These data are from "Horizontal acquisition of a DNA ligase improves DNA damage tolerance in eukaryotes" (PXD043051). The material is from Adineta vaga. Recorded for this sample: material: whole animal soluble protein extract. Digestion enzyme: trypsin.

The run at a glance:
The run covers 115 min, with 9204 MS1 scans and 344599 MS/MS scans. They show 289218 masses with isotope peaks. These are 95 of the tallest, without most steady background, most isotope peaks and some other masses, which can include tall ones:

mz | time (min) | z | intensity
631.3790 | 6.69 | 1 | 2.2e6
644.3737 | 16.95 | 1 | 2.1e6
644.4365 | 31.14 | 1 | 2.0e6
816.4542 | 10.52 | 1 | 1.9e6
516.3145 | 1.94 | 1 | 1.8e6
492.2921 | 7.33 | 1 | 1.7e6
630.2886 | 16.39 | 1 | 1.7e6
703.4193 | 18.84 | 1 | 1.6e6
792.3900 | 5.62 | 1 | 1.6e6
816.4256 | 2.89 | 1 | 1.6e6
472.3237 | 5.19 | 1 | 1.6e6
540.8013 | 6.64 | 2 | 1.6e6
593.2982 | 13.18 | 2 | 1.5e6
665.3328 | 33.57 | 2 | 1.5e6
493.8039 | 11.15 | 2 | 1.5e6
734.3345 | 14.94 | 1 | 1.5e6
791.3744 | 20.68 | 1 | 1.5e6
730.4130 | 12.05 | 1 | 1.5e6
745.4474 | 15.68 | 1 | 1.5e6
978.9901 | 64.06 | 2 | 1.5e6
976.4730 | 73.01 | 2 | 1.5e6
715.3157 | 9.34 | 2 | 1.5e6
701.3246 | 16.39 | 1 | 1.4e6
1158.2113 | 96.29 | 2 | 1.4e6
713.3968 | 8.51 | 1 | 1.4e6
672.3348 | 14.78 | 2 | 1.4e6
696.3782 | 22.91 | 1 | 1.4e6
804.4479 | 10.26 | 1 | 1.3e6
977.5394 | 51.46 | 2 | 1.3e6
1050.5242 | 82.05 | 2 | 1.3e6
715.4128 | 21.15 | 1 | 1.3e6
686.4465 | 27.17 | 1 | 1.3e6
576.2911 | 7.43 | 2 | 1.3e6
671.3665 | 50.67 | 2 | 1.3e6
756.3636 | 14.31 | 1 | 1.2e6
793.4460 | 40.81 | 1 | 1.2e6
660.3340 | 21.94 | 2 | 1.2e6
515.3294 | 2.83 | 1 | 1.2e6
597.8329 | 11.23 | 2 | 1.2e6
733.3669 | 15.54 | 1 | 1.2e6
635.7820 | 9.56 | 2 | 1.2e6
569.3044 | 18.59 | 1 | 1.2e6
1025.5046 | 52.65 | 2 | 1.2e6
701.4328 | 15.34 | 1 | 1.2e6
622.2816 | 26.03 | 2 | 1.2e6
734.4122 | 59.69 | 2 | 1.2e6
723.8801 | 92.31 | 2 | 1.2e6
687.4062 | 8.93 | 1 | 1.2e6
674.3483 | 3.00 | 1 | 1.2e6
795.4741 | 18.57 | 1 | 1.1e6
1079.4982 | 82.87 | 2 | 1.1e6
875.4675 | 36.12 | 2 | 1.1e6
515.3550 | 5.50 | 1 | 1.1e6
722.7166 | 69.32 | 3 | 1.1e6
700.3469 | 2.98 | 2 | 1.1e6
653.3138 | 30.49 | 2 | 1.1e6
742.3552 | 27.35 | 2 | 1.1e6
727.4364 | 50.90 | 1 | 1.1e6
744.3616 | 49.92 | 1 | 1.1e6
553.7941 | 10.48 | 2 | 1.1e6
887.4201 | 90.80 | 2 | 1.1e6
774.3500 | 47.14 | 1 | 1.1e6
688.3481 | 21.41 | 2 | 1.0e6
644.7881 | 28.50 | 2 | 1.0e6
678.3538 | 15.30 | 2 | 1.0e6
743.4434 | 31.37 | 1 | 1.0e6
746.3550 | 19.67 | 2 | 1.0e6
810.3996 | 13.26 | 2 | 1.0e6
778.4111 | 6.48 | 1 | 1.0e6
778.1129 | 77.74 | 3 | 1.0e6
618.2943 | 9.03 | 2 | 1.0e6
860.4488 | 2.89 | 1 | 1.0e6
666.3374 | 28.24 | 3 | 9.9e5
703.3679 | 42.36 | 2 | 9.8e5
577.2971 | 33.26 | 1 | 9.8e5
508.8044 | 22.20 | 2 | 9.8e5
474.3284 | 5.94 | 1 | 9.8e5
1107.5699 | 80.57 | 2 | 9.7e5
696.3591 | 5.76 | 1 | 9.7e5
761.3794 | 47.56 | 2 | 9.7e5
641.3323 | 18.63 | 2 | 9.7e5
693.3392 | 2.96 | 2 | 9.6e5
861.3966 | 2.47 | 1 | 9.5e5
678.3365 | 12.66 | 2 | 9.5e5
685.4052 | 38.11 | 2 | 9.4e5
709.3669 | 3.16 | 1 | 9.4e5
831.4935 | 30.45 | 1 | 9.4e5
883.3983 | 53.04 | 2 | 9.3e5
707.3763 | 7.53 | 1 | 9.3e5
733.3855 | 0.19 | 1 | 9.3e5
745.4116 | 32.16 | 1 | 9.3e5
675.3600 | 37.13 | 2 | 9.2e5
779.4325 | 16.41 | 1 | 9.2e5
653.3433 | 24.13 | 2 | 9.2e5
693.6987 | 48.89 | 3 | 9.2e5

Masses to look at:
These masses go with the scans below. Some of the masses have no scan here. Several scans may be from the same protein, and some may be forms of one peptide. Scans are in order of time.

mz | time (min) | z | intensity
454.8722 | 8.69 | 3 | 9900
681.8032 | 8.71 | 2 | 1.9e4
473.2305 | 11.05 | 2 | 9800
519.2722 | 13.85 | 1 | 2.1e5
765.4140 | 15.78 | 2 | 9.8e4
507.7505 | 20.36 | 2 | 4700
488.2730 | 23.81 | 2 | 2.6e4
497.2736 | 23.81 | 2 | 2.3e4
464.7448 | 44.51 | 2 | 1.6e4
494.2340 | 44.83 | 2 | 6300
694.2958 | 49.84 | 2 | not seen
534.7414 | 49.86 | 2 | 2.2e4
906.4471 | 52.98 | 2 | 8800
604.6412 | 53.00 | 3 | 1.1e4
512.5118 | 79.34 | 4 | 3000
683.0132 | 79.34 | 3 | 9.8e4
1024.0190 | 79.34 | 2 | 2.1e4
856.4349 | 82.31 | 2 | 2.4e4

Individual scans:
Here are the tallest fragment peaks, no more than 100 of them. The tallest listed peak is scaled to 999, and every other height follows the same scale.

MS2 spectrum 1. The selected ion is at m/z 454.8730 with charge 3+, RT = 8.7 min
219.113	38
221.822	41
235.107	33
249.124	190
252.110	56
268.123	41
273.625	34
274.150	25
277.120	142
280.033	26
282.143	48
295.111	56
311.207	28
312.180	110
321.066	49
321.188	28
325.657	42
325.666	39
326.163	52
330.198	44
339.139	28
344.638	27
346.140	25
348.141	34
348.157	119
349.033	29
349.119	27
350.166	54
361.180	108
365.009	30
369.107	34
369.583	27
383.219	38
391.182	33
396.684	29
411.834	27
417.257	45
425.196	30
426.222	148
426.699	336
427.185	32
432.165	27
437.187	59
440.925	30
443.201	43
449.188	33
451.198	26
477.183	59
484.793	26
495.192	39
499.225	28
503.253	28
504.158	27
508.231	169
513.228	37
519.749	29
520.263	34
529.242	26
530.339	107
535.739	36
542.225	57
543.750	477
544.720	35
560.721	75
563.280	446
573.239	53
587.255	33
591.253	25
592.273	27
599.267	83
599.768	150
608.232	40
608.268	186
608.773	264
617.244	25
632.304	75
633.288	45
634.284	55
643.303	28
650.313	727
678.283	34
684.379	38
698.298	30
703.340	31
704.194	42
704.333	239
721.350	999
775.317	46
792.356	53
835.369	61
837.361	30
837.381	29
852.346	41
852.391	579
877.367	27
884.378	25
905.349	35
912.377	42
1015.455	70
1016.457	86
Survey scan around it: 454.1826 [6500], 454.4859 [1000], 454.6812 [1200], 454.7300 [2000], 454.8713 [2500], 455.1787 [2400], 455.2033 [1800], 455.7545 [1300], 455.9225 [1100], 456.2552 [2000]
Fragment ions:
312.180	y2 +HR
426.222	y3 +N
563.280	y4 +H
282.143	y4(2+)
650.313	y5 +S
325.657	y5(2+)
721.350	y6 +A
361.180	y6(2+)
852.391	y7 +M
426.699	y7(2+)
1015.455	y8 +Y
508.231	y8(2+)
543.750	y9(2+) +A
608.268	y10(2+) +E
277.120	b2 +FE
348.157	b3 +A
632.304	y5-18
633.288	y5-17
703.340	y6-18
835.369	y7-17
499.225	y8-18(2+)
599.267	y10-18(2+)
249.124	a2
235.107	internal AY
252.110	internal HN
295.111	internal YM
339.139	internal SHN
437.187	internal AYMA
495.192	internal EAYM
608.773	y10(2+)+i
1016.457	y8+i
What it could be: {"FEAYMASHNHR": "confident, 99%"}
Source protein: ENTH domain-containing protein (EDS130_LOCUS22338, A0A814SD60, Adineta ricciae)

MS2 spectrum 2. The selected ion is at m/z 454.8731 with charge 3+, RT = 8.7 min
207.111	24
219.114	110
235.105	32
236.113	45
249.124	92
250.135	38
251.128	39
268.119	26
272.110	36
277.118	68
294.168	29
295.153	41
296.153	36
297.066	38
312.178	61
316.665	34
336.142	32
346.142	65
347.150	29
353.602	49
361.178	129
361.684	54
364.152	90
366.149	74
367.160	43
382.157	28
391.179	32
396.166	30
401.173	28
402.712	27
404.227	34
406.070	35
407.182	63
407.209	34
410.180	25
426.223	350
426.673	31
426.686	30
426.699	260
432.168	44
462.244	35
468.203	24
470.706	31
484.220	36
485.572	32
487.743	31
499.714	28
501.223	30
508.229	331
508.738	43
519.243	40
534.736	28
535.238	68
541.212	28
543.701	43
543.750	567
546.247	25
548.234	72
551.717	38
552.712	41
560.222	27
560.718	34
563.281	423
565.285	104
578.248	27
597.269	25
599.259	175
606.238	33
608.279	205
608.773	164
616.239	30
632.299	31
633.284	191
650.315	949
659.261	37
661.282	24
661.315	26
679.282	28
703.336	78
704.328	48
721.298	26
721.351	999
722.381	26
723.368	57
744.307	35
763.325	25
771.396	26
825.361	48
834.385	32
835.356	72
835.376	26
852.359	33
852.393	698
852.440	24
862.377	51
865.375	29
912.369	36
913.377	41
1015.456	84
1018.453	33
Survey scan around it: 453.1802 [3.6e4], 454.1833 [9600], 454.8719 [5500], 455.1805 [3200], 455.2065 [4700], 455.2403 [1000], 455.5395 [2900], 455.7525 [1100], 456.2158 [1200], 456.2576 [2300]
The same precursor as scan 1 and at about the same time. Recurring here: scan 1's y5, y6, y6(2+), y7, y7(2+), y8, y8(2+) and y9(2+).
Fragment ions:
312.178	y2 +HR
426.223	y3 +N
563.281	y4 +H
650.315	y5 +S
721.351	y6 +A
361.178	y6(2+)
852.393	y7 +M
426.699	y7(2+)
1015.456	y8 +Y
508.229	y8(2+)
543.750	y9(2+) +A
277.118	b2 +FE
294.168	y2-18
295.153	y2-17
632.299	y5-18
633.284	y5-17
703.336	y6-18
704.328	y6-17
834.385	y7-18
835.356	y7-17
499.714	y8-17(2+)
535.238	y9-17(2+)
249.124	a2
346.142	internal EAY-18
364.152	internal EAY
366.149	internal AYM
410.180	internal ASHN
What it could be: {"FEAYMASHNHR": "confident, 99%"}
Source protein: ENTH domain-containing protein (EDS130_LOCUS22338, A0A814SD60, Adineta ricciae)

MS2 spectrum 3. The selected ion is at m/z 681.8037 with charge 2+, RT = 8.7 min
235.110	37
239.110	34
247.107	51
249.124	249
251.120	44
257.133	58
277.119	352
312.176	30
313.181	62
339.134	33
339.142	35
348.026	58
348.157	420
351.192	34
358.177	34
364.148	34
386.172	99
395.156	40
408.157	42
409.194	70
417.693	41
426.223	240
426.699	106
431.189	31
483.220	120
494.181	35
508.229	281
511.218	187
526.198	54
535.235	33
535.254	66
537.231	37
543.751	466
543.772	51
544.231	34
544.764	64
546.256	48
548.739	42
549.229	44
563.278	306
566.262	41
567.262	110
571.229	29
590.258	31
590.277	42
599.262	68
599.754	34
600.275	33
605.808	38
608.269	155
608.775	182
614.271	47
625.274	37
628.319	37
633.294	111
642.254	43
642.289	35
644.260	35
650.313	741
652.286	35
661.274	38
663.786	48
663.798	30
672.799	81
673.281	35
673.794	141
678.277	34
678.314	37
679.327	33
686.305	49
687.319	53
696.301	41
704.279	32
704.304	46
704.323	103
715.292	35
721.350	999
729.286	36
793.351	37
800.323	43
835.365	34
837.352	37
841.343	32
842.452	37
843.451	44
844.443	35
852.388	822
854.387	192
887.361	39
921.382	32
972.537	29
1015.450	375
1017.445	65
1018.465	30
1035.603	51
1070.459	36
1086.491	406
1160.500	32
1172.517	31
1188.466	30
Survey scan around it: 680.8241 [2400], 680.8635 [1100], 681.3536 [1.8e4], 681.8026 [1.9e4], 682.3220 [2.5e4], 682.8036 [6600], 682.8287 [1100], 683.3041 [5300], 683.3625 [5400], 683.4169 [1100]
The same neutral mass as scan 1, at another charge and at about the same time. Shared peaks include that scan's y5, y6, y7, y7(2+), y8, y8(2+), y9(2+) and y10(2+).
Fragment ions:
312.176	y2 +HR
426.223	y3 +N
563.278	y4 +H
650.313	y5 +S
721.350	y6 +A
852.388	y7 +M
426.699	y7(2+)
1015.450	y8 +Y
508.229	y8(2+)
1086.491	y9 +A
543.751	y9(2+)
608.269	y10(2+) +E
277.119	b2 +FE
348.157	b3 +A
511.218	b4 +Y
642.254	b5 +M
800.323	b7 +AS
409.194	y3-17
546.256	y4-17
633.294	y5-17
704.323	y6-17
835.365	y7-17
417.693	y7-18(2+)
535.235	y9-17(2+)
599.262	y10-18(2+)
599.754	y10-17(2+)
249.124	a2
483.220	a4
672.799	parent-18(2+)
673.281	parent-17(2+)
235.110	internal AY
339.142	internal SHN
364.148	internal EAY
608.775	y10(2+)+i
What it could be: {"FEAYMASHNHR": "confident, 99%"}
Source protein: ENTH domain-containing protein (EDS130_LOCUS22338, A0A814SD60, Adineta ricciae)

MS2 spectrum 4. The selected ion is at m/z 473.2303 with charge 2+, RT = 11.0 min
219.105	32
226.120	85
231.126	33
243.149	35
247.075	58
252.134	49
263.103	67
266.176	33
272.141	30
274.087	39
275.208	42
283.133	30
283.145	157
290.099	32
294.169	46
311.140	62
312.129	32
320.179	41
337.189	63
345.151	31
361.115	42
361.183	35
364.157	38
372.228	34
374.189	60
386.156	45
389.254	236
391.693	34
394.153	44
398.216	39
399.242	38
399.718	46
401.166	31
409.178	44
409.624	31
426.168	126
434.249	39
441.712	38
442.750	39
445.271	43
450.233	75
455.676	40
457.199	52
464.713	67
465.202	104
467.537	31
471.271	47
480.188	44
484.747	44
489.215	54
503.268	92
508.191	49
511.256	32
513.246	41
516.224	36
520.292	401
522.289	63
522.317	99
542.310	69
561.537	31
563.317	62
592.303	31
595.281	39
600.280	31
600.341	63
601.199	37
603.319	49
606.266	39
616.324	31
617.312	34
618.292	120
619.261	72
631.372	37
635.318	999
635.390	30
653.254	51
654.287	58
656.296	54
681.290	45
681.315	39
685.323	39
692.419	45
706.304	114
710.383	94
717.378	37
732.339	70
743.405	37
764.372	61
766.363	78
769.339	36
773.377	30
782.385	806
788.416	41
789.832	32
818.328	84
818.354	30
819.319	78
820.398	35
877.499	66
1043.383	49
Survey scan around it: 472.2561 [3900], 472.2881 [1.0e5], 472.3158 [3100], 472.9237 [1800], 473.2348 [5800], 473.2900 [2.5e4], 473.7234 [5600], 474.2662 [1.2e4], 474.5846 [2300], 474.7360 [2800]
Fragment ions:
275.208	y2 +KK
389.254	y3 +N
520.292	y4 +M
635.318	y5 +D
782.385	y6 +F
391.693	y6(2+)
311.140	b2 +YF
426.168	b3 +D
372.228	y3-17
503.268	y4-17
252.134	y4-17(2+)
617.312	y5-18
618.292	y5-17
764.372	y6-18
283.145	a2
464.713	parent-17(2+)
247.075	internal DM
263.103	internal FD
361.115	internal DMN
374.189	internal MNK
489.215	internal DMNK
What it could be: {"YFDMNKK": "confident, 98%"}
Source protein: ENTH domain-containing protein (EDS130_LOCUS22338, A0A814SD60, Adineta ricciae)

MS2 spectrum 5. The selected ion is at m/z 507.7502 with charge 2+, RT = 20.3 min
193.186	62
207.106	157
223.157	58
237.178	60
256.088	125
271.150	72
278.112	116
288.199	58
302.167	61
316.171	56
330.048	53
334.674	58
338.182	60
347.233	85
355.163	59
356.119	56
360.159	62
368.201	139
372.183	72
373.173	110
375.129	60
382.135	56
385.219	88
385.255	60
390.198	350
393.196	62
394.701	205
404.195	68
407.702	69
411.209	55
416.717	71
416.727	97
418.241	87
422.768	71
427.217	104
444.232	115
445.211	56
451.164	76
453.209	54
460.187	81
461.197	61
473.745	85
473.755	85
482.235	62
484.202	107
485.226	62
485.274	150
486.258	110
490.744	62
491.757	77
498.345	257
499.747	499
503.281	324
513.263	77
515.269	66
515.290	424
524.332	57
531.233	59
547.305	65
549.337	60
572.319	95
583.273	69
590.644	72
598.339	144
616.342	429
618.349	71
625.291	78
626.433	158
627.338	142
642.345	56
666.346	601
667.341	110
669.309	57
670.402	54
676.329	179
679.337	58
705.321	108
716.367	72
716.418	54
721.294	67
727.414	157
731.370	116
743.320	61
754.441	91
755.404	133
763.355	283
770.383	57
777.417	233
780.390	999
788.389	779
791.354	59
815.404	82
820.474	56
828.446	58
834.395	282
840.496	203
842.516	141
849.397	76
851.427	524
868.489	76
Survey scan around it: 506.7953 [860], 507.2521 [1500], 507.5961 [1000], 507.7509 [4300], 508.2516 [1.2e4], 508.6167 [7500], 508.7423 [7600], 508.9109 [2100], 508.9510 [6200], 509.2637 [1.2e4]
Fragment ions:
390.198	y3 +NEK
503.281	y4 +L
666.346	y5 +Y
780.390	y6 +N
851.427	y7 +A
625.291	b5
372.183	y3-18
373.173	y3-17
485.274	y4-18
486.258	y4-17
763.355	y6-17
834.395	y7-17
What it could be: {"YANYLNEK": "confident, 99%"}
Source protein: ENTH domain-containing protein (EDS130_LOCUS22338, A0A814SD60, Adineta ricciae)

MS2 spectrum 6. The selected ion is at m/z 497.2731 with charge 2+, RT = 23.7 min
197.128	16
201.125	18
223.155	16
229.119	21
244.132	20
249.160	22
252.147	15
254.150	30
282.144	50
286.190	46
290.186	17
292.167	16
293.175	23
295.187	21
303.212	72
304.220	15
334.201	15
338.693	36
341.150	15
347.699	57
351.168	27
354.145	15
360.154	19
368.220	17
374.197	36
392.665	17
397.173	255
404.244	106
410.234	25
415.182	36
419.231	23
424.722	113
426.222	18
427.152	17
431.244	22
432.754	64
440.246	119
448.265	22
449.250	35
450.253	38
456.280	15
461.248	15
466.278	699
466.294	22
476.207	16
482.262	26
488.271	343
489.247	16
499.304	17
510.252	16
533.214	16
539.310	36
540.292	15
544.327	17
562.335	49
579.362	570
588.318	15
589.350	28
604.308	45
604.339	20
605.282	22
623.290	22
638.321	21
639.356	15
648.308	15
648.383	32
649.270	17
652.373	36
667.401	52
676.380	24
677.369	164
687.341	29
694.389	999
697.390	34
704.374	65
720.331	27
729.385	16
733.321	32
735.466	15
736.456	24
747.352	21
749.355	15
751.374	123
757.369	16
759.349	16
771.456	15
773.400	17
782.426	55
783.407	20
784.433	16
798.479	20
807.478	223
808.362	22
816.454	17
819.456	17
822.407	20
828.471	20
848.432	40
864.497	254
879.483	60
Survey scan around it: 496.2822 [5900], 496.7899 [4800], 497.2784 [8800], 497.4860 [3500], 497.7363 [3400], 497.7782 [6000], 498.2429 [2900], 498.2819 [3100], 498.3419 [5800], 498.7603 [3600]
Fragment ions:
303.212	y2 +KR
466.278	y3 +Y
579.362	y4 +I
290.186	y4(2+)
694.389	y5 +D
347.699	y5(2+)
807.478	y6 +L
404.244	y6(2+)
864.497	y7 +G
432.754	y7(2+)
415.182	b4
286.190	y2-17
448.265	y3-18
449.250	y3-17
562.335	y4-17
676.380	y5-18
677.369	y5-17
338.693	y5-18(2+)
282.144	b3-18
397.173	b4-18
510.252	b5-18
488.271	parent-18(2+)
201.125	internal LD-28
229.119	internal LD
292.167	internal YK
What it could be: {"EGLDIYKR": "probable, 95%"}
Source protein: ENTH domain-containing protein (EDS130_LOCUS22338, A0A814SD60, Adineta ricciae)

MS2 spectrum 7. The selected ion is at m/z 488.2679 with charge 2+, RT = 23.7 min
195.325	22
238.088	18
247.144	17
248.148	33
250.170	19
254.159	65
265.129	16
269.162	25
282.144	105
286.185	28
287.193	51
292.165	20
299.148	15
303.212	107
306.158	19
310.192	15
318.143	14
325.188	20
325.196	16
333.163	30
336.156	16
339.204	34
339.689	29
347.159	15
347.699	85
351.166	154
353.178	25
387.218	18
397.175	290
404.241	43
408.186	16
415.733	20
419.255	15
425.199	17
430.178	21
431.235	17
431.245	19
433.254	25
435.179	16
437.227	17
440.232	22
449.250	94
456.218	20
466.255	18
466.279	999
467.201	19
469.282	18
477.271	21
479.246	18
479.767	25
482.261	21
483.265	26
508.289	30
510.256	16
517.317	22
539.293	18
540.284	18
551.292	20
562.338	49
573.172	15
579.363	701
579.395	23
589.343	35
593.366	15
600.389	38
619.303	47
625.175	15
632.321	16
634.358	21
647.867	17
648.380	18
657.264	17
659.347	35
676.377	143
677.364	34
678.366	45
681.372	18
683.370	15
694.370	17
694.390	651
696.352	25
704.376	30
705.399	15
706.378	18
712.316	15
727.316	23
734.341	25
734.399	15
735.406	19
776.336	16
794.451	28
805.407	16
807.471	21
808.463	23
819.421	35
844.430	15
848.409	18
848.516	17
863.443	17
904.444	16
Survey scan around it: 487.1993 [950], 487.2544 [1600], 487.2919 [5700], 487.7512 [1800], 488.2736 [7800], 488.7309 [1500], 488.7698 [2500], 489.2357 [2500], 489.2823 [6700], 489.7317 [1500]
Relative to scan 6, the neutral mass is about 18.01 Da lighter. Shared peaks include that scan's y2, y3, y4, y5, y5(2+), y6 and y6(2+). Moved by the same mass: scan 6's b4 to 397.175.
Fragment ions:
303.212	y2 +KR
466.279	y3 +Y
579.363	y4 +I
694.390	y5 +D
347.699	y5(2+)
807.471	y6 +L
404.241	y6(2+)
282.144	b3 +[-18.0106]-EGL
397.175	b4 +D
510.256	b5 +I
286.185	y2-17
449.250	y3-17
562.338	y4-17
676.377	y5-18
677.364	y5-17
482.261	a5
292.165	internal YK
What it could be: {"[-18.0106]-EGLDIYKR": "likely, 75%", "something else": "unlikely, 25%"}
Source protein: ENTH domain-containing protein (EDS130_LOCUS22338, A0A814SD60, Adineta ricciae), if the peptide is right

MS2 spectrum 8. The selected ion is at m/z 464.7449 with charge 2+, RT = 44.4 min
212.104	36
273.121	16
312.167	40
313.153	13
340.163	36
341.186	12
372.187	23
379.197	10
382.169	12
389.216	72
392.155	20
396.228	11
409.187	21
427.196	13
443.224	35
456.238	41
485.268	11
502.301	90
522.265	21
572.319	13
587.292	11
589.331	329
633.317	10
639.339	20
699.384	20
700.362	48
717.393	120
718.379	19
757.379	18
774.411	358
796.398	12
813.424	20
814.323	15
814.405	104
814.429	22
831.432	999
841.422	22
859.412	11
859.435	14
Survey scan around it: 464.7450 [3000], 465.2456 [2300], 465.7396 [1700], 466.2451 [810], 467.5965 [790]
Fragment ions:
389.216	y3 +VDR
502.301	y4 +L
589.331	y5 +S
717.393	y6 +Q
774.411	y7 +G
831.432	y8 +G
212.104	b3 +PGG
340.163	b4 +Q
427.196	b5 +S
273.121	y2-17
372.187	y3-17
485.268	y4-17
699.384	y6-18
700.362	y6-17
757.379	y7-17
379.197	y7-17(2+)
813.424	y8-18
814.405	y8-17
409.187	b5-18
522.265	b6-18
312.167	a4
456.238	parent-17(2+)
What it could be: {"PGGQSLVDR": "confident, 98%"}
Source protein: ENTH domain-containing protein (EDS130_LOCUS22338, A0A814SD60, Adineta ricciae)

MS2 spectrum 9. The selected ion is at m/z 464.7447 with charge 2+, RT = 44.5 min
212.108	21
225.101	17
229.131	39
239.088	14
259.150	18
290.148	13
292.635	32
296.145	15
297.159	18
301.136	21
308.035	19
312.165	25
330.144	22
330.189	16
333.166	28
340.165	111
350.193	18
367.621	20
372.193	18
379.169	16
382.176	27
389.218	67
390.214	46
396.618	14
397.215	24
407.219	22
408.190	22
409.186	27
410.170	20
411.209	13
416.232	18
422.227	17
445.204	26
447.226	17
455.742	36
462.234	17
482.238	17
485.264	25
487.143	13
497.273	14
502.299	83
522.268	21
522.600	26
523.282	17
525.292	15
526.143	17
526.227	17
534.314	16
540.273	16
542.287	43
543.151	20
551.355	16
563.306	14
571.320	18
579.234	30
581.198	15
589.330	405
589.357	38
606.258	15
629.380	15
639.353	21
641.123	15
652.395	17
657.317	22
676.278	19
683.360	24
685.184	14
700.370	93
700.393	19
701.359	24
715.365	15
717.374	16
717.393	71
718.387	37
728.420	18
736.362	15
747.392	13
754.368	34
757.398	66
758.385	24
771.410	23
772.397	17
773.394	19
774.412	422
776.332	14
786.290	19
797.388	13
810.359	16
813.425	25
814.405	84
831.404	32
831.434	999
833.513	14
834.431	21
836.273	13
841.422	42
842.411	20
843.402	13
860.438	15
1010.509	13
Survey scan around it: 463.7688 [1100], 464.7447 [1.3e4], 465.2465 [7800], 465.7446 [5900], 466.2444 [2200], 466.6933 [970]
Same precursor as scan 8 and at about the same time. Shared peaks include that scan's b4, y3, y4, y5, y6, y7 and y8.
Fragment ions:
290.148	y2 +DR
389.218	y3 +V
502.299	y4 +L
589.330	y5 +S
717.393	y6 +Q
774.412	y7 +G
831.434	y8 +G
340.165	b4
540.273	b6 +SL
639.353	b7 +V
754.368	b8 +D
372.193	y3-17
485.264	y4-17
571.320	y5-18
700.370	y6-17
350.193	y6-18(2+)
757.398	y7-17
813.425	y8-18
814.405	y8-17
407.219	y8-18(2+)
409.186	b5-18
410.170	b5-17
522.268	b6-18
736.362	b8-18
312.165	a4
455.742	parent-18(2+)
330.144	internal GGQS
What it could be: {"PGGQSLVDR": "confident, 98%"}
Source protein: ENTH domain-containing protein (EDS130_LOCUS22338, A0A814SD60, Adineta ricciae)

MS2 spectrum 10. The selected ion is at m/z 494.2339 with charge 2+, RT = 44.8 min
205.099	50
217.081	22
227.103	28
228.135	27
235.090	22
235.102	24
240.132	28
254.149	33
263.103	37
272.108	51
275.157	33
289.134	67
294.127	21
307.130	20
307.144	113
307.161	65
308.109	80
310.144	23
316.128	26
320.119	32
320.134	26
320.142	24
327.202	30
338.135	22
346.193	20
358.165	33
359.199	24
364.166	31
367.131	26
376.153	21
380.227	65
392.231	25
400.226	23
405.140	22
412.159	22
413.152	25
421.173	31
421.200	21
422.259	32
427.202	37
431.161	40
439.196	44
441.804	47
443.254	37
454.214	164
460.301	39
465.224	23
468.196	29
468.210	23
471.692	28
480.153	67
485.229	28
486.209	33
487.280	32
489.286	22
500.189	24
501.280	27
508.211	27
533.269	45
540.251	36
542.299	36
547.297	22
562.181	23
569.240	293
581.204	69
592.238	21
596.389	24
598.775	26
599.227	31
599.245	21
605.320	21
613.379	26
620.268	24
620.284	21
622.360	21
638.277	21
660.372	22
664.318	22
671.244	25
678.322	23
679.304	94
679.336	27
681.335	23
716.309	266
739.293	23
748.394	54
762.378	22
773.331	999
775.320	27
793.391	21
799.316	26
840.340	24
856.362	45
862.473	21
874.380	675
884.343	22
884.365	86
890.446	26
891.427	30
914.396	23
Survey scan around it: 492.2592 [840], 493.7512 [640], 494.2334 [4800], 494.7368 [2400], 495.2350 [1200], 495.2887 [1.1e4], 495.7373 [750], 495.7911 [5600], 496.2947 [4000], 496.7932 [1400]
Fragment ions:
307.144	y2 +C[+57.0215]K
454.214	y3 +F
569.240	y4 +D
716.309	y5 +F
773.331	y6 +G
874.380	y7 +T
681.335	b6
289.134	y2-18
856.362	y7-18
254.149	b3-18
485.229	parent-18(2+)
205.099	internal GF
263.103	internal FD
308.109	internal FC[+57.0215]
421.173	internal TGFD
What it could be: {"LTGFDFC[+57.0215]K": "confident, 99%"}
Source protein: a variant or close relative of ENTH domain-containing protein (EDS130_LOCUS22338, A0A814SD60, Adineta ricciae)

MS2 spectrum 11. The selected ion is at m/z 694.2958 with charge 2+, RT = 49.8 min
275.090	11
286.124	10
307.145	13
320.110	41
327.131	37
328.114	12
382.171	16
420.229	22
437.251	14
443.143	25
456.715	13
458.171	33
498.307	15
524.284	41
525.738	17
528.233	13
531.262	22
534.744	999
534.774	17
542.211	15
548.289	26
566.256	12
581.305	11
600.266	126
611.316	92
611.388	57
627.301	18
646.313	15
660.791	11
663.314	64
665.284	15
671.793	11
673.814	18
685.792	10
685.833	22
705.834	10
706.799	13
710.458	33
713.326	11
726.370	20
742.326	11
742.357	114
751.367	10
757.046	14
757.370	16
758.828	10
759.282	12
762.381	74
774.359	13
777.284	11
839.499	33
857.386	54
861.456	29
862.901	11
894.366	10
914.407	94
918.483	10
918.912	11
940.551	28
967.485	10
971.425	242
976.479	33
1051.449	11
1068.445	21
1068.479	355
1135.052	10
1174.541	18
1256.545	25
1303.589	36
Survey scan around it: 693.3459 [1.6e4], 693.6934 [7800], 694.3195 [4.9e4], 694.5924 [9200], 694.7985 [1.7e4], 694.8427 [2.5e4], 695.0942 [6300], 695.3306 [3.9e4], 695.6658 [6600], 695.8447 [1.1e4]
Fragment ions:
437.251	y3 +YVR
524.284	y4 +S
611.316	y5 +S
742.357	y6 +M
857.386	y7 +D
914.407	y8 +G
971.425	y9 +G
1068.479	y10 +P
534.744	y10(2+)
600.266	y11(2+) +M
1256.545	y12 +G
320.110	b3 +MGM
420.229	y3-17
1051.449	y10-17
525.738	y10-18(2+)
286.124	internal GMP
327.131	internal PGGD
458.171	internal PGGDM
What it could be: {"MGMPGGDMSSYVR": "confident, 99%"}
Source protein: ENTH domain-containing protein (EDS130_LOCUS22338, A0A814SD60, Adineta ricciae)

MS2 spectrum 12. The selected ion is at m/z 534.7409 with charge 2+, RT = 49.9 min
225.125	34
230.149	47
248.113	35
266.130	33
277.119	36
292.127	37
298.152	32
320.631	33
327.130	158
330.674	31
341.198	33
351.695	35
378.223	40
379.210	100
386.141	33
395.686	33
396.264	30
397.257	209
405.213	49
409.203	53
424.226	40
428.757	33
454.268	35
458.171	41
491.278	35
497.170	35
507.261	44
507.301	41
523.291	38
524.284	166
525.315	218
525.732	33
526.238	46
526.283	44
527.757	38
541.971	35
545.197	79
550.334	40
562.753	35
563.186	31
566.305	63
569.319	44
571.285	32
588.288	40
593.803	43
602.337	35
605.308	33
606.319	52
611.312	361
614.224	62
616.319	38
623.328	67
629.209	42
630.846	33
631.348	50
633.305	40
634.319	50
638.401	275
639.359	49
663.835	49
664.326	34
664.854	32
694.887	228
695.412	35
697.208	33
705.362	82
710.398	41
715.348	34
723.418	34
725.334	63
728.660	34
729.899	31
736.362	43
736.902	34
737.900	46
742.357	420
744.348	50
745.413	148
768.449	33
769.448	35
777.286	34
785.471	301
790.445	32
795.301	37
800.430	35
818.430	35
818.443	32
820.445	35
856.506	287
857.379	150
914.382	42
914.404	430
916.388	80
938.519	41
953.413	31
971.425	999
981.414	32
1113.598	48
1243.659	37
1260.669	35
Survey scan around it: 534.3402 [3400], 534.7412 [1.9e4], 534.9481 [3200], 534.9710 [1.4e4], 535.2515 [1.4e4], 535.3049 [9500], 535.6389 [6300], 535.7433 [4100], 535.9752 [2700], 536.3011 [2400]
Against scan 11, this peptide measures about 319.11 Da lighter. The peaks in common include that scan's y4, y5, y6, y7, y8 and y9.
Fragment ions:
524.284	y4
611.312	y5 +S
742.357	y6 +M
857.379	y7 +D
914.404	y8 +G
971.425	y9 +G
327.130	b4
458.171	b5 +M
545.197	b6 +S
795.301	b8 +SY
507.261	y4-17
725.334	y6-17
953.413	y9-18
614.224	b7-18
777.286	b8-18
525.732	parent-18(2+)
What it could be: {"PGGDMSSYVR": "confident, 99%"}
Source protein: ENTH domain-containing protein (EDS130_LOCUS22338, A0A814SD60, Adineta ricciae)

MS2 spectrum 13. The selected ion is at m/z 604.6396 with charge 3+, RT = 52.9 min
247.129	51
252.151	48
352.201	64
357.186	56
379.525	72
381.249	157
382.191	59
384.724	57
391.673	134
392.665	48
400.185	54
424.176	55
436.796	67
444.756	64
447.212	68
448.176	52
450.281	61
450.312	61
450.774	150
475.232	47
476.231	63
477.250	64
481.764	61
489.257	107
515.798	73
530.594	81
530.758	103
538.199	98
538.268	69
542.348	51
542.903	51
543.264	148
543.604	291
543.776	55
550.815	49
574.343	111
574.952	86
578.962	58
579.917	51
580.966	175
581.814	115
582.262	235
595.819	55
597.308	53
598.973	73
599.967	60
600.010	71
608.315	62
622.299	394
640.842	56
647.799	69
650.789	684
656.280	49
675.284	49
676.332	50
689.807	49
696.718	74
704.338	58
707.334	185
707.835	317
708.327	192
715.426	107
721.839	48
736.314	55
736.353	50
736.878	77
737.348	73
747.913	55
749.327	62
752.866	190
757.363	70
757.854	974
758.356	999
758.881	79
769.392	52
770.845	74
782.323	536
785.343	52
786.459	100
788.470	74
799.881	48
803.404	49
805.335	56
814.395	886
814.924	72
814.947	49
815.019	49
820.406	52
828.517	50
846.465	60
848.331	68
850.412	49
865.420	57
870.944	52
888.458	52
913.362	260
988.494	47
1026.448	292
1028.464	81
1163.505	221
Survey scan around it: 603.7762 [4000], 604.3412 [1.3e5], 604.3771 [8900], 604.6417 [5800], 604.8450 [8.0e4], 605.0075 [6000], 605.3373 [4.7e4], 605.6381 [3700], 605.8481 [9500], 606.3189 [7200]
Fragment ions:
475.232	y4
622.299	y5 +F
782.323	y6 +C[+57.0215]
391.673	y6(2+)
913.362	y7 +M
1026.448	y8 +L
1163.505	y9 +H
582.262	y9(2+)
650.789	y10(2+) +H
707.334	y11(2+) +I
757.854	y12(2+) +T
814.395	y13(2+) +I
543.264	y13(3+)
870.944	y14(2+) +L
580.966	y14(3+)
786.459	b7
450.281	b8(2+) +L
515.798	b9(2+) +M
595.819	b10(2+) +C[+57.0215]
448.176	y7-18(2+)
749.327	y12-17(2+)
381.249	b4-18
384.724	b7-18(2+)
598.973	parent-17(3+)
352.201	internal TIH
382.191	internal HLM
489.257	internal TIHH
707.835	y11(2+)+i
758.356	y12(2+)+i
What it could be: {"ALITIHHLMC[+57.0215]FGNER": "confident, 99%"}
Source protein: ENTH domain-containing protein (EDS130_LOCUS22338, A0A814SD60, Adineta ricciae)

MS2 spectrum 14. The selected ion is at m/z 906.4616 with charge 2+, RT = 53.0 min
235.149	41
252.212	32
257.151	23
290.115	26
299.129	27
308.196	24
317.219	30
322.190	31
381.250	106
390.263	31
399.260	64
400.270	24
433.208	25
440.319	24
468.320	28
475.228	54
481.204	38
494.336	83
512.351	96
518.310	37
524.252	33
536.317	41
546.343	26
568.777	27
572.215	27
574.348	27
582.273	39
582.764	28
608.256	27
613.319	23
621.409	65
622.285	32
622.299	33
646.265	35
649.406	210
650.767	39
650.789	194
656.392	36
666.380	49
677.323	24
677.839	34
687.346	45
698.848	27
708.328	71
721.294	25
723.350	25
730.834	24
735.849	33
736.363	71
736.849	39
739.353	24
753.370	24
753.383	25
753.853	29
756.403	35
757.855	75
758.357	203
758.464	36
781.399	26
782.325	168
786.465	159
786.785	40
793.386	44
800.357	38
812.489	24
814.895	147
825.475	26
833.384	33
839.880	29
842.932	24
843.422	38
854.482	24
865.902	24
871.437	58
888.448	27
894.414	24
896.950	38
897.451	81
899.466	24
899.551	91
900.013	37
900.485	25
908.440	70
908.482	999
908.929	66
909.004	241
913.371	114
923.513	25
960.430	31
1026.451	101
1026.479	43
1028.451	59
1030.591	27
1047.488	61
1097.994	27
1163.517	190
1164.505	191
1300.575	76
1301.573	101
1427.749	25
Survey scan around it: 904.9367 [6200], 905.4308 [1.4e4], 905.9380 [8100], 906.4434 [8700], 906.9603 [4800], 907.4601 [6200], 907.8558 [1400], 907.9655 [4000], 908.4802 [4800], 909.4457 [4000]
The same neutral mass as scan 13, at another charge and at about the same time. Recurring here: scan 13's y4, y5, y6, y7, y8, y9, y10(2+) and y12(2+).
Fragment ions:
475.228	y4
622.299	y5 +F
782.325	y6 +C[+57.0215]
913.371	y7 +M
1026.451	y8 +L
1163.517	y9 +H
1300.575	y10 +H
650.789	y10(2+)
757.855	y12(2+) +TI
399.260	b4
512.351	b5 +I
649.406	b6 +H
786.465	b7 +H
899.551	b8 +L
1030.591	b9 +M
381.250	b4-18
494.336	b5-18
621.409	a6
897.451	parent-18(2+)
1301.573	y10+i
What it could be: {"ALITIHHLMC[+57.0215]FGNER": "confident, 99%"}
Source protein: ENTH domain-containing protein (EDS130_LOCUS22338, A0A814SD60, Adineta ricciae)

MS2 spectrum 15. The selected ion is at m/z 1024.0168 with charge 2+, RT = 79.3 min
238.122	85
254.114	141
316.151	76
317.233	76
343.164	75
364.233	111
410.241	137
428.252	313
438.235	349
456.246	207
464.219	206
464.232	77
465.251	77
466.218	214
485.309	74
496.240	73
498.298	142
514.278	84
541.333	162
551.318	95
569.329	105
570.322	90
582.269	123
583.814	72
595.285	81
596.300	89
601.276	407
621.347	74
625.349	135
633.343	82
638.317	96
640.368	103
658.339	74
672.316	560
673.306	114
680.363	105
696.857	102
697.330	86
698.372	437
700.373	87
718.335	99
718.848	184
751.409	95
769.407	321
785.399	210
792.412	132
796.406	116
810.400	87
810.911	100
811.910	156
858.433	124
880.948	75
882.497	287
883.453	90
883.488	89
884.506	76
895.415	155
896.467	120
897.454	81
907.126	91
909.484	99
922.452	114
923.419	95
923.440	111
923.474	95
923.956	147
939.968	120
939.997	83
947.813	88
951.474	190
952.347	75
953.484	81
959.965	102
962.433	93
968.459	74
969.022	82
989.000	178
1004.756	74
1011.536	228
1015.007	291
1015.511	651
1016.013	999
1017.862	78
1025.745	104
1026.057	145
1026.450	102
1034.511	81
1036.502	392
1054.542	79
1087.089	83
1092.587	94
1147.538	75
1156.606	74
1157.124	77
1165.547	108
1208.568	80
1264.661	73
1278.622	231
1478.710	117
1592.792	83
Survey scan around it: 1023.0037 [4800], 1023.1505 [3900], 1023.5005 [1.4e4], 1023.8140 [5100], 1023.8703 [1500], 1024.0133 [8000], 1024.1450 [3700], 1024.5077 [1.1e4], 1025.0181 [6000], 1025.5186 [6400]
Fragment ions:
464.219	y4
601.276	y5 +H
672.316	y6 +A
785.399	y7 +L
922.452	y8 +H
1036.502	y9 +N
1165.547	y10 +E
1278.622	y11 +L
1478.710	y13 +EA
796.406	y14(2+) +L
896.467	y16(2+) +SL
939.968	y17(2+) +S
343.164	b4
456.246	b5 +L
569.329	b6 +L
698.372	b7 +E
769.407	b8 +A
882.497	b9 +L
1011.536	b10 +E
792.412	b15(2+)
316.151	y3-17
1147.538	y10-18
238.122	b3-18
438.235	b5-18
551.318	b6-18
680.363	b7-18
751.409	b8-18
428.252	a5
541.333	a6
1015.007	parent-18(2+)
1015.511	parent-17(2+)
1016.013	parent-17(2+)+i
What it could be: {"APSSLLEALENHLAHMEGK": "confident, 99%"}
Source protein: ENTH domain-containing protein (EDS130_LOCUS22338, A0A814SD60, Adineta ricciae)

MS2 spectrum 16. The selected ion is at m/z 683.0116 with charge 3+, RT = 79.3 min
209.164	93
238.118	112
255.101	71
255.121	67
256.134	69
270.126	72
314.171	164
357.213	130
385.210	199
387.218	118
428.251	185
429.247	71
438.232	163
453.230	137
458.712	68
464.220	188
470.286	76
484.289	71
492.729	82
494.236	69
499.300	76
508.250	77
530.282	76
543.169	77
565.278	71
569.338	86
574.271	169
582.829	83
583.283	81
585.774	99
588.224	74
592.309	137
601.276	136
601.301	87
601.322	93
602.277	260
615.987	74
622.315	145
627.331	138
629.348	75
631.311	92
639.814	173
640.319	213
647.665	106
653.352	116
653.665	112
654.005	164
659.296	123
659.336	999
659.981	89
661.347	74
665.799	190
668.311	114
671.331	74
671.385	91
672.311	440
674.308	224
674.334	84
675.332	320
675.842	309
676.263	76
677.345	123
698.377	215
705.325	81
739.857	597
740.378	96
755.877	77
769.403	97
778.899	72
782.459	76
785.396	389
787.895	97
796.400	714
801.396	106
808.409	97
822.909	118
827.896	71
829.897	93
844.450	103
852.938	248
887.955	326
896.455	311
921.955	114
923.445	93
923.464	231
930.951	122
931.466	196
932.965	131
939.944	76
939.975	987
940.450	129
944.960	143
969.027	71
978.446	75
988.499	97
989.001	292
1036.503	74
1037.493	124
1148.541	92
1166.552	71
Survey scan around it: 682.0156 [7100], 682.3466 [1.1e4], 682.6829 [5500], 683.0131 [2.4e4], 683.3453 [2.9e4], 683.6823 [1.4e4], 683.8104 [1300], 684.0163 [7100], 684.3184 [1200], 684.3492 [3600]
The same neutral mass as scan 15, in a different charge state and at about the same time. The peaks in common include scan 15's y4, y5, y6, y7, y9, y14(2+), y16(2+) and y17(2+).
Fragment ions:
464.220	y4
601.276	y5 +H
672.311	y6 +A
785.396	y7 +L
1036.503	y9 +NH
583.283	y10(2+) +E
639.814	y11(2+) +L
675.332	y12(2+) +A
739.857	y13(2+) +E
796.400	y14(2+) +L
852.938	y15(2+) +L
896.455	y16(2+) +S
939.975	y17(2+) +S
988.499	y18(2+) +P
659.336	y18(3+)
256.134	b3 +APS
569.338	b6 +SLL
698.377	b7 +E
769.403	b8 +A
574.271	y10-18(2+)
631.311	y11-17(2+)
787.895	y14-17(2+)
887.955	y16-17(2+)
930.951	y17-18(2+)
931.466	y17-17(2+)
238.118	b3-18
438.232	b5-18
677.345	parent-17(3+)
314.171	internal LEA
385.210	internal PSSL
453.230	internal LAHM
494.236	internal LENH
627.331	internal PSSLLE
640.319	y11(2+)+i
What it could be: {"APSSLLEALENHLAHMEGK": "confident, 99%"}
Source protein: ENTH domain-containing protein (EDS130_LOCUS22338, A0A814SD60, Adineta ricciae)

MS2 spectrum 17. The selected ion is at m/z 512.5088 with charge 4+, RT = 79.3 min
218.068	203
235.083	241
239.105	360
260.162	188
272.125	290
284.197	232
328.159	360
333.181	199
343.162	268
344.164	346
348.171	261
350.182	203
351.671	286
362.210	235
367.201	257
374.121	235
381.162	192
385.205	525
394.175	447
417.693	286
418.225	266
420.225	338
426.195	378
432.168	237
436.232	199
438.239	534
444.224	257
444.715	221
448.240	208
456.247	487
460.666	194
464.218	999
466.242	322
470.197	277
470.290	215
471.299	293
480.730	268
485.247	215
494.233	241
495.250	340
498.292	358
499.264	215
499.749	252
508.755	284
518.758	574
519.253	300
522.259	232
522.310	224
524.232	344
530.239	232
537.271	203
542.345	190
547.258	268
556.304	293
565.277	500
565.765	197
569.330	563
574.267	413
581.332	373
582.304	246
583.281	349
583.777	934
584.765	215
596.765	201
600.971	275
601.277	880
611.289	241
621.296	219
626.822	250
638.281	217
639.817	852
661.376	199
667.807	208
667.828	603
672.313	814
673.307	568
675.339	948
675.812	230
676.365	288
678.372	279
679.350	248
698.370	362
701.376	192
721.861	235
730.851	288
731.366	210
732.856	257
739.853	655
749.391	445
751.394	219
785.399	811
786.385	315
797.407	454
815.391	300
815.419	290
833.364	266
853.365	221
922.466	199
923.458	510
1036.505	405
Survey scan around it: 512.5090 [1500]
Same neutral mass as scan 16, at another charge and at about the same time. Shared peaks include scan 16's y5, y6, y7, y9, y10(2+), y11(2+), y12(2+) and y13(2+).
Fragment ions:
333.181	y3 +EGK
464.218	y4 +M
601.277	y5 +H
672.313	y6 +A
785.399	y7 +L
922.466	y8 +H
1036.505	y9 +N
518.758	y9(2+)
583.281	y10(2+) +E
639.817	y11(2+) +L
675.339	y12(2+) +A
739.853	y13(2+) +E
343.162	b4
456.247	b5 +L
569.330	b6 +L
698.370	b7 +E
574.267	y10-18(2+)
730.851	y13-18(2+)
438.239	b5-18
751.394	b8-18
679.350	b13-18(2+)
272.125	internal PSS
436.232	internal NHLA
498.292	internal PSSLL
What it could be: {"APSSLLEALENHLAHMEGK": "probable, 90%"}
Source protein: ENTH domain-containing protein (EDS130_LOCUS22338, A0A814SD60, Adineta ricciae)

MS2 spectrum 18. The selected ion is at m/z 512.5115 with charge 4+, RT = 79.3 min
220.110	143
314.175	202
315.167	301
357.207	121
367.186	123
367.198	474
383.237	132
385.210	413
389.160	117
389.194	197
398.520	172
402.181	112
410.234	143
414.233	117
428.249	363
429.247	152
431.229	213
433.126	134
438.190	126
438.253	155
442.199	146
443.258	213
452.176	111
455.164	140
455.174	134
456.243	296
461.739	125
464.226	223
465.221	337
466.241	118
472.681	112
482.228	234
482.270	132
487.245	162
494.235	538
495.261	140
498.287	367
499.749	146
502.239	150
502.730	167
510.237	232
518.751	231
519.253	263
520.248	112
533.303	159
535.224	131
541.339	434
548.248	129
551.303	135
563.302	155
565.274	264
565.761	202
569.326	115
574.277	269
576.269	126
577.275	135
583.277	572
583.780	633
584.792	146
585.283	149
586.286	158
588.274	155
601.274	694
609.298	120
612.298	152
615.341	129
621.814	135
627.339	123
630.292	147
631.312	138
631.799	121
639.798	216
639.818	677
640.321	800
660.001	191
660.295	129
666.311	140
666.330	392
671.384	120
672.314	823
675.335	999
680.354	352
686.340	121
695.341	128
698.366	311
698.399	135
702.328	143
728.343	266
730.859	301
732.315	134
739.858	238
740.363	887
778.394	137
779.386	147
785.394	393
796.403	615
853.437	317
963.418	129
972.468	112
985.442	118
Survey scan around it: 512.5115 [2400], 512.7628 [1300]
Same neutral mass as scan 15, at another charge and at about the same time. The peaks in common include scan 15's b5, b6, b7, y4, y5, y6, y7 and y14(2+).
Fragment ions:
464.226	y4
601.274	y5 +H
672.314	y6 +A
785.394	y7 +L
461.739	y8(2+) +H
518.751	y9(2+) +N
583.277	y10(2+) +E
639.818	y11(2+) +L
675.335	y12(2+) +A
739.858	y13(2+) +E
796.403	y14(2+) +L
456.243	b5
569.326	b6 +L
698.366	b7 +E
315.167	y3-18
510.237	y9-17(2+)
574.277	y10-18(2+)
631.312	y11-17(2+)
666.330	y12-18(2+)
730.859	y13-18(2+)
680.354	b7-18
428.249	a5
541.339	a6
385.210	internal PSSL
455.174	internal HMEG
494.235	internal LENH
627.339	internal PSSLLE
519.253	y9(2+)+i
583.780	y10(2+)+i
640.321	y11(2+)+i
What it could be: {"APSSLLEALENHLAHMEGK": "confident, 99%"}
Source protein: ENTH domain-containing protein (EDS130_LOCUS22338, A0A814SD60, Adineta ricciae)

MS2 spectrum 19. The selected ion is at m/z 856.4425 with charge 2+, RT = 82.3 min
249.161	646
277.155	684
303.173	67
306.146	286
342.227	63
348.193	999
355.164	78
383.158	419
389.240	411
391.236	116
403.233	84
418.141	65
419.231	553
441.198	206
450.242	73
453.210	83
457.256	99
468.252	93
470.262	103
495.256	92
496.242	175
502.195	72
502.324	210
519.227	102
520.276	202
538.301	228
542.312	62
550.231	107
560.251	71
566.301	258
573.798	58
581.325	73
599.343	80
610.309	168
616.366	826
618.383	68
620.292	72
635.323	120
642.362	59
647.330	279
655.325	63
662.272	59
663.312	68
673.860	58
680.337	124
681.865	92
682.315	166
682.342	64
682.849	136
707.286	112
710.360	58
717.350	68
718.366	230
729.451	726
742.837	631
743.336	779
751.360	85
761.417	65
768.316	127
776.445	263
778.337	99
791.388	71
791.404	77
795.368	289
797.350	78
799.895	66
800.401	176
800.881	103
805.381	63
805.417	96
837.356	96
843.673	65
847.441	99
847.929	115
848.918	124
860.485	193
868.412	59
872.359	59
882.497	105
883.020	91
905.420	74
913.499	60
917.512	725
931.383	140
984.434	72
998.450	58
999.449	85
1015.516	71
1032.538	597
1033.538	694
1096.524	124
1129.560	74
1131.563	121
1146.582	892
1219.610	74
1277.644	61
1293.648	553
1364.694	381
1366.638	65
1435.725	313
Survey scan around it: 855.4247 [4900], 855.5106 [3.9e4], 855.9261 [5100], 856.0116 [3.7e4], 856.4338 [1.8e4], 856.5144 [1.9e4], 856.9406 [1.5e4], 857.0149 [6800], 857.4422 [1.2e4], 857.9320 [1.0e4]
Fragment ions:
389.240	y3 +LEK
502.324	y4 +L
616.366	y5 +N
729.451	y6 +I
860.485	y7 +M
917.512	y8 +G
1032.538	y9 +D
1146.582	y10 +N
573.798	y10(2+)
1293.648	y11 +F
647.330	y11(2+)
1364.694	y12 +A
682.849	y12(2+)
1435.725	y13 +A
718.366	y13(2+)
799.895	y14(2+) +Y
277.155	b2 +LY
348.193	b3 +A
419.231	b4 +A
566.301	b5 +F
680.337	b6 +N
795.368	b7 +D
1096.524	b10 +GMI
599.343	y5-17
1015.516	y9-17
1129.560	y10-17
791.388	y14-17(2+)
663.312	b6-17
778.337	b7-17
249.161	a2
391.236	a4
538.301	a5
847.441	parent-18(2+)
847.929	parent-17(2+)
306.146	internal YAA
418.141	internal NDGM
453.210	internal YAAF
470.262	internal NLLE
1033.538	y9+i
What it could be: {"LYAAFNDGMINLLEK": "confident, 99%"}
Source protein: ENTH domain-containing protein (EDS130_LOCUS22338, A0A814SD60, Adineta ricciae)

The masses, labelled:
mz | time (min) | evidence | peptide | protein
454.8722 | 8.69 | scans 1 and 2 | FEAYMASHNHR | ENTH domain-containing protein (A0A814SD60)
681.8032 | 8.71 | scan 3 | FEAYMASHNHR | ENTH domain-containing protein (A0A814SD60)
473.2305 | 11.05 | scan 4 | YFDMNKK | ENTH domain-containing protein (A0A814SD60)
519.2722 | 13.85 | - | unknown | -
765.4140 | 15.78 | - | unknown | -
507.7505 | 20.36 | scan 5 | YANYLNEK | ENTH domain-containing protein (A0A814SD60)
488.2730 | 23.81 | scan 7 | [-18.0106]-EGLDIYKR (uncertain) | ENTH domain-containing protein (A0A814SD60), if the peptide is right
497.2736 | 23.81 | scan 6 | EGLDIYKR | ENTH domain-containing protein (A0A814SD60)
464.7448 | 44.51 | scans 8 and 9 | PGGQSLVDR | ENTH domain-containing protein (A0A814SD60)
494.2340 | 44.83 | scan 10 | LTGFDFC[+57.0215]K | a variant or close relative of ENTH domain-containing protein (A0A814SD60)
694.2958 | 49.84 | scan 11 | MGMPGGDMSSYVR | ENTH domain-containing protein (A0A814SD60)
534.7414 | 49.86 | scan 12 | PGGDMSSYVR | ENTH domain-containing protein (A0A814SD60)
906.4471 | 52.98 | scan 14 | ALITIHHLMC[+57.0215]FGNER | ENTH domain-containing protein (A0A814SD60)
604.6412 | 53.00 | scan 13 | ALITIHHLMC[+57.0215]FGNER | ENTH domain-containing protein (A0A814SD60)
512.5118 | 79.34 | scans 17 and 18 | APSSLLEALENHLAHMEGK | ENTH domain-containing protein (A0A814SD60)
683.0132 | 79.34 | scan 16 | APSSLLEALENHLAHMEGK | ENTH domain-containing protein (A0A814SD60)
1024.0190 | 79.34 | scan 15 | APSSLLEALENHLAHMEGK | ENTH domain-containing protein (A0A814SD60)
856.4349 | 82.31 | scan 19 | LYAAFNDGMINLLEK | ENTH domain-containing protein (A0A814SD60)

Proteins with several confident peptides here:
- Scans 1, 2, 3, 4, 5, 6, 8, 9, 10, 11, 12, 13, 14, 15, 16, 17, 18 and 19: 11 peptides of ENTH domain-containing protein (EDS130_LOCUS22338, A0A814SD60, Adineta ricciae) or of its close relatives. Scan 7 may belong here too.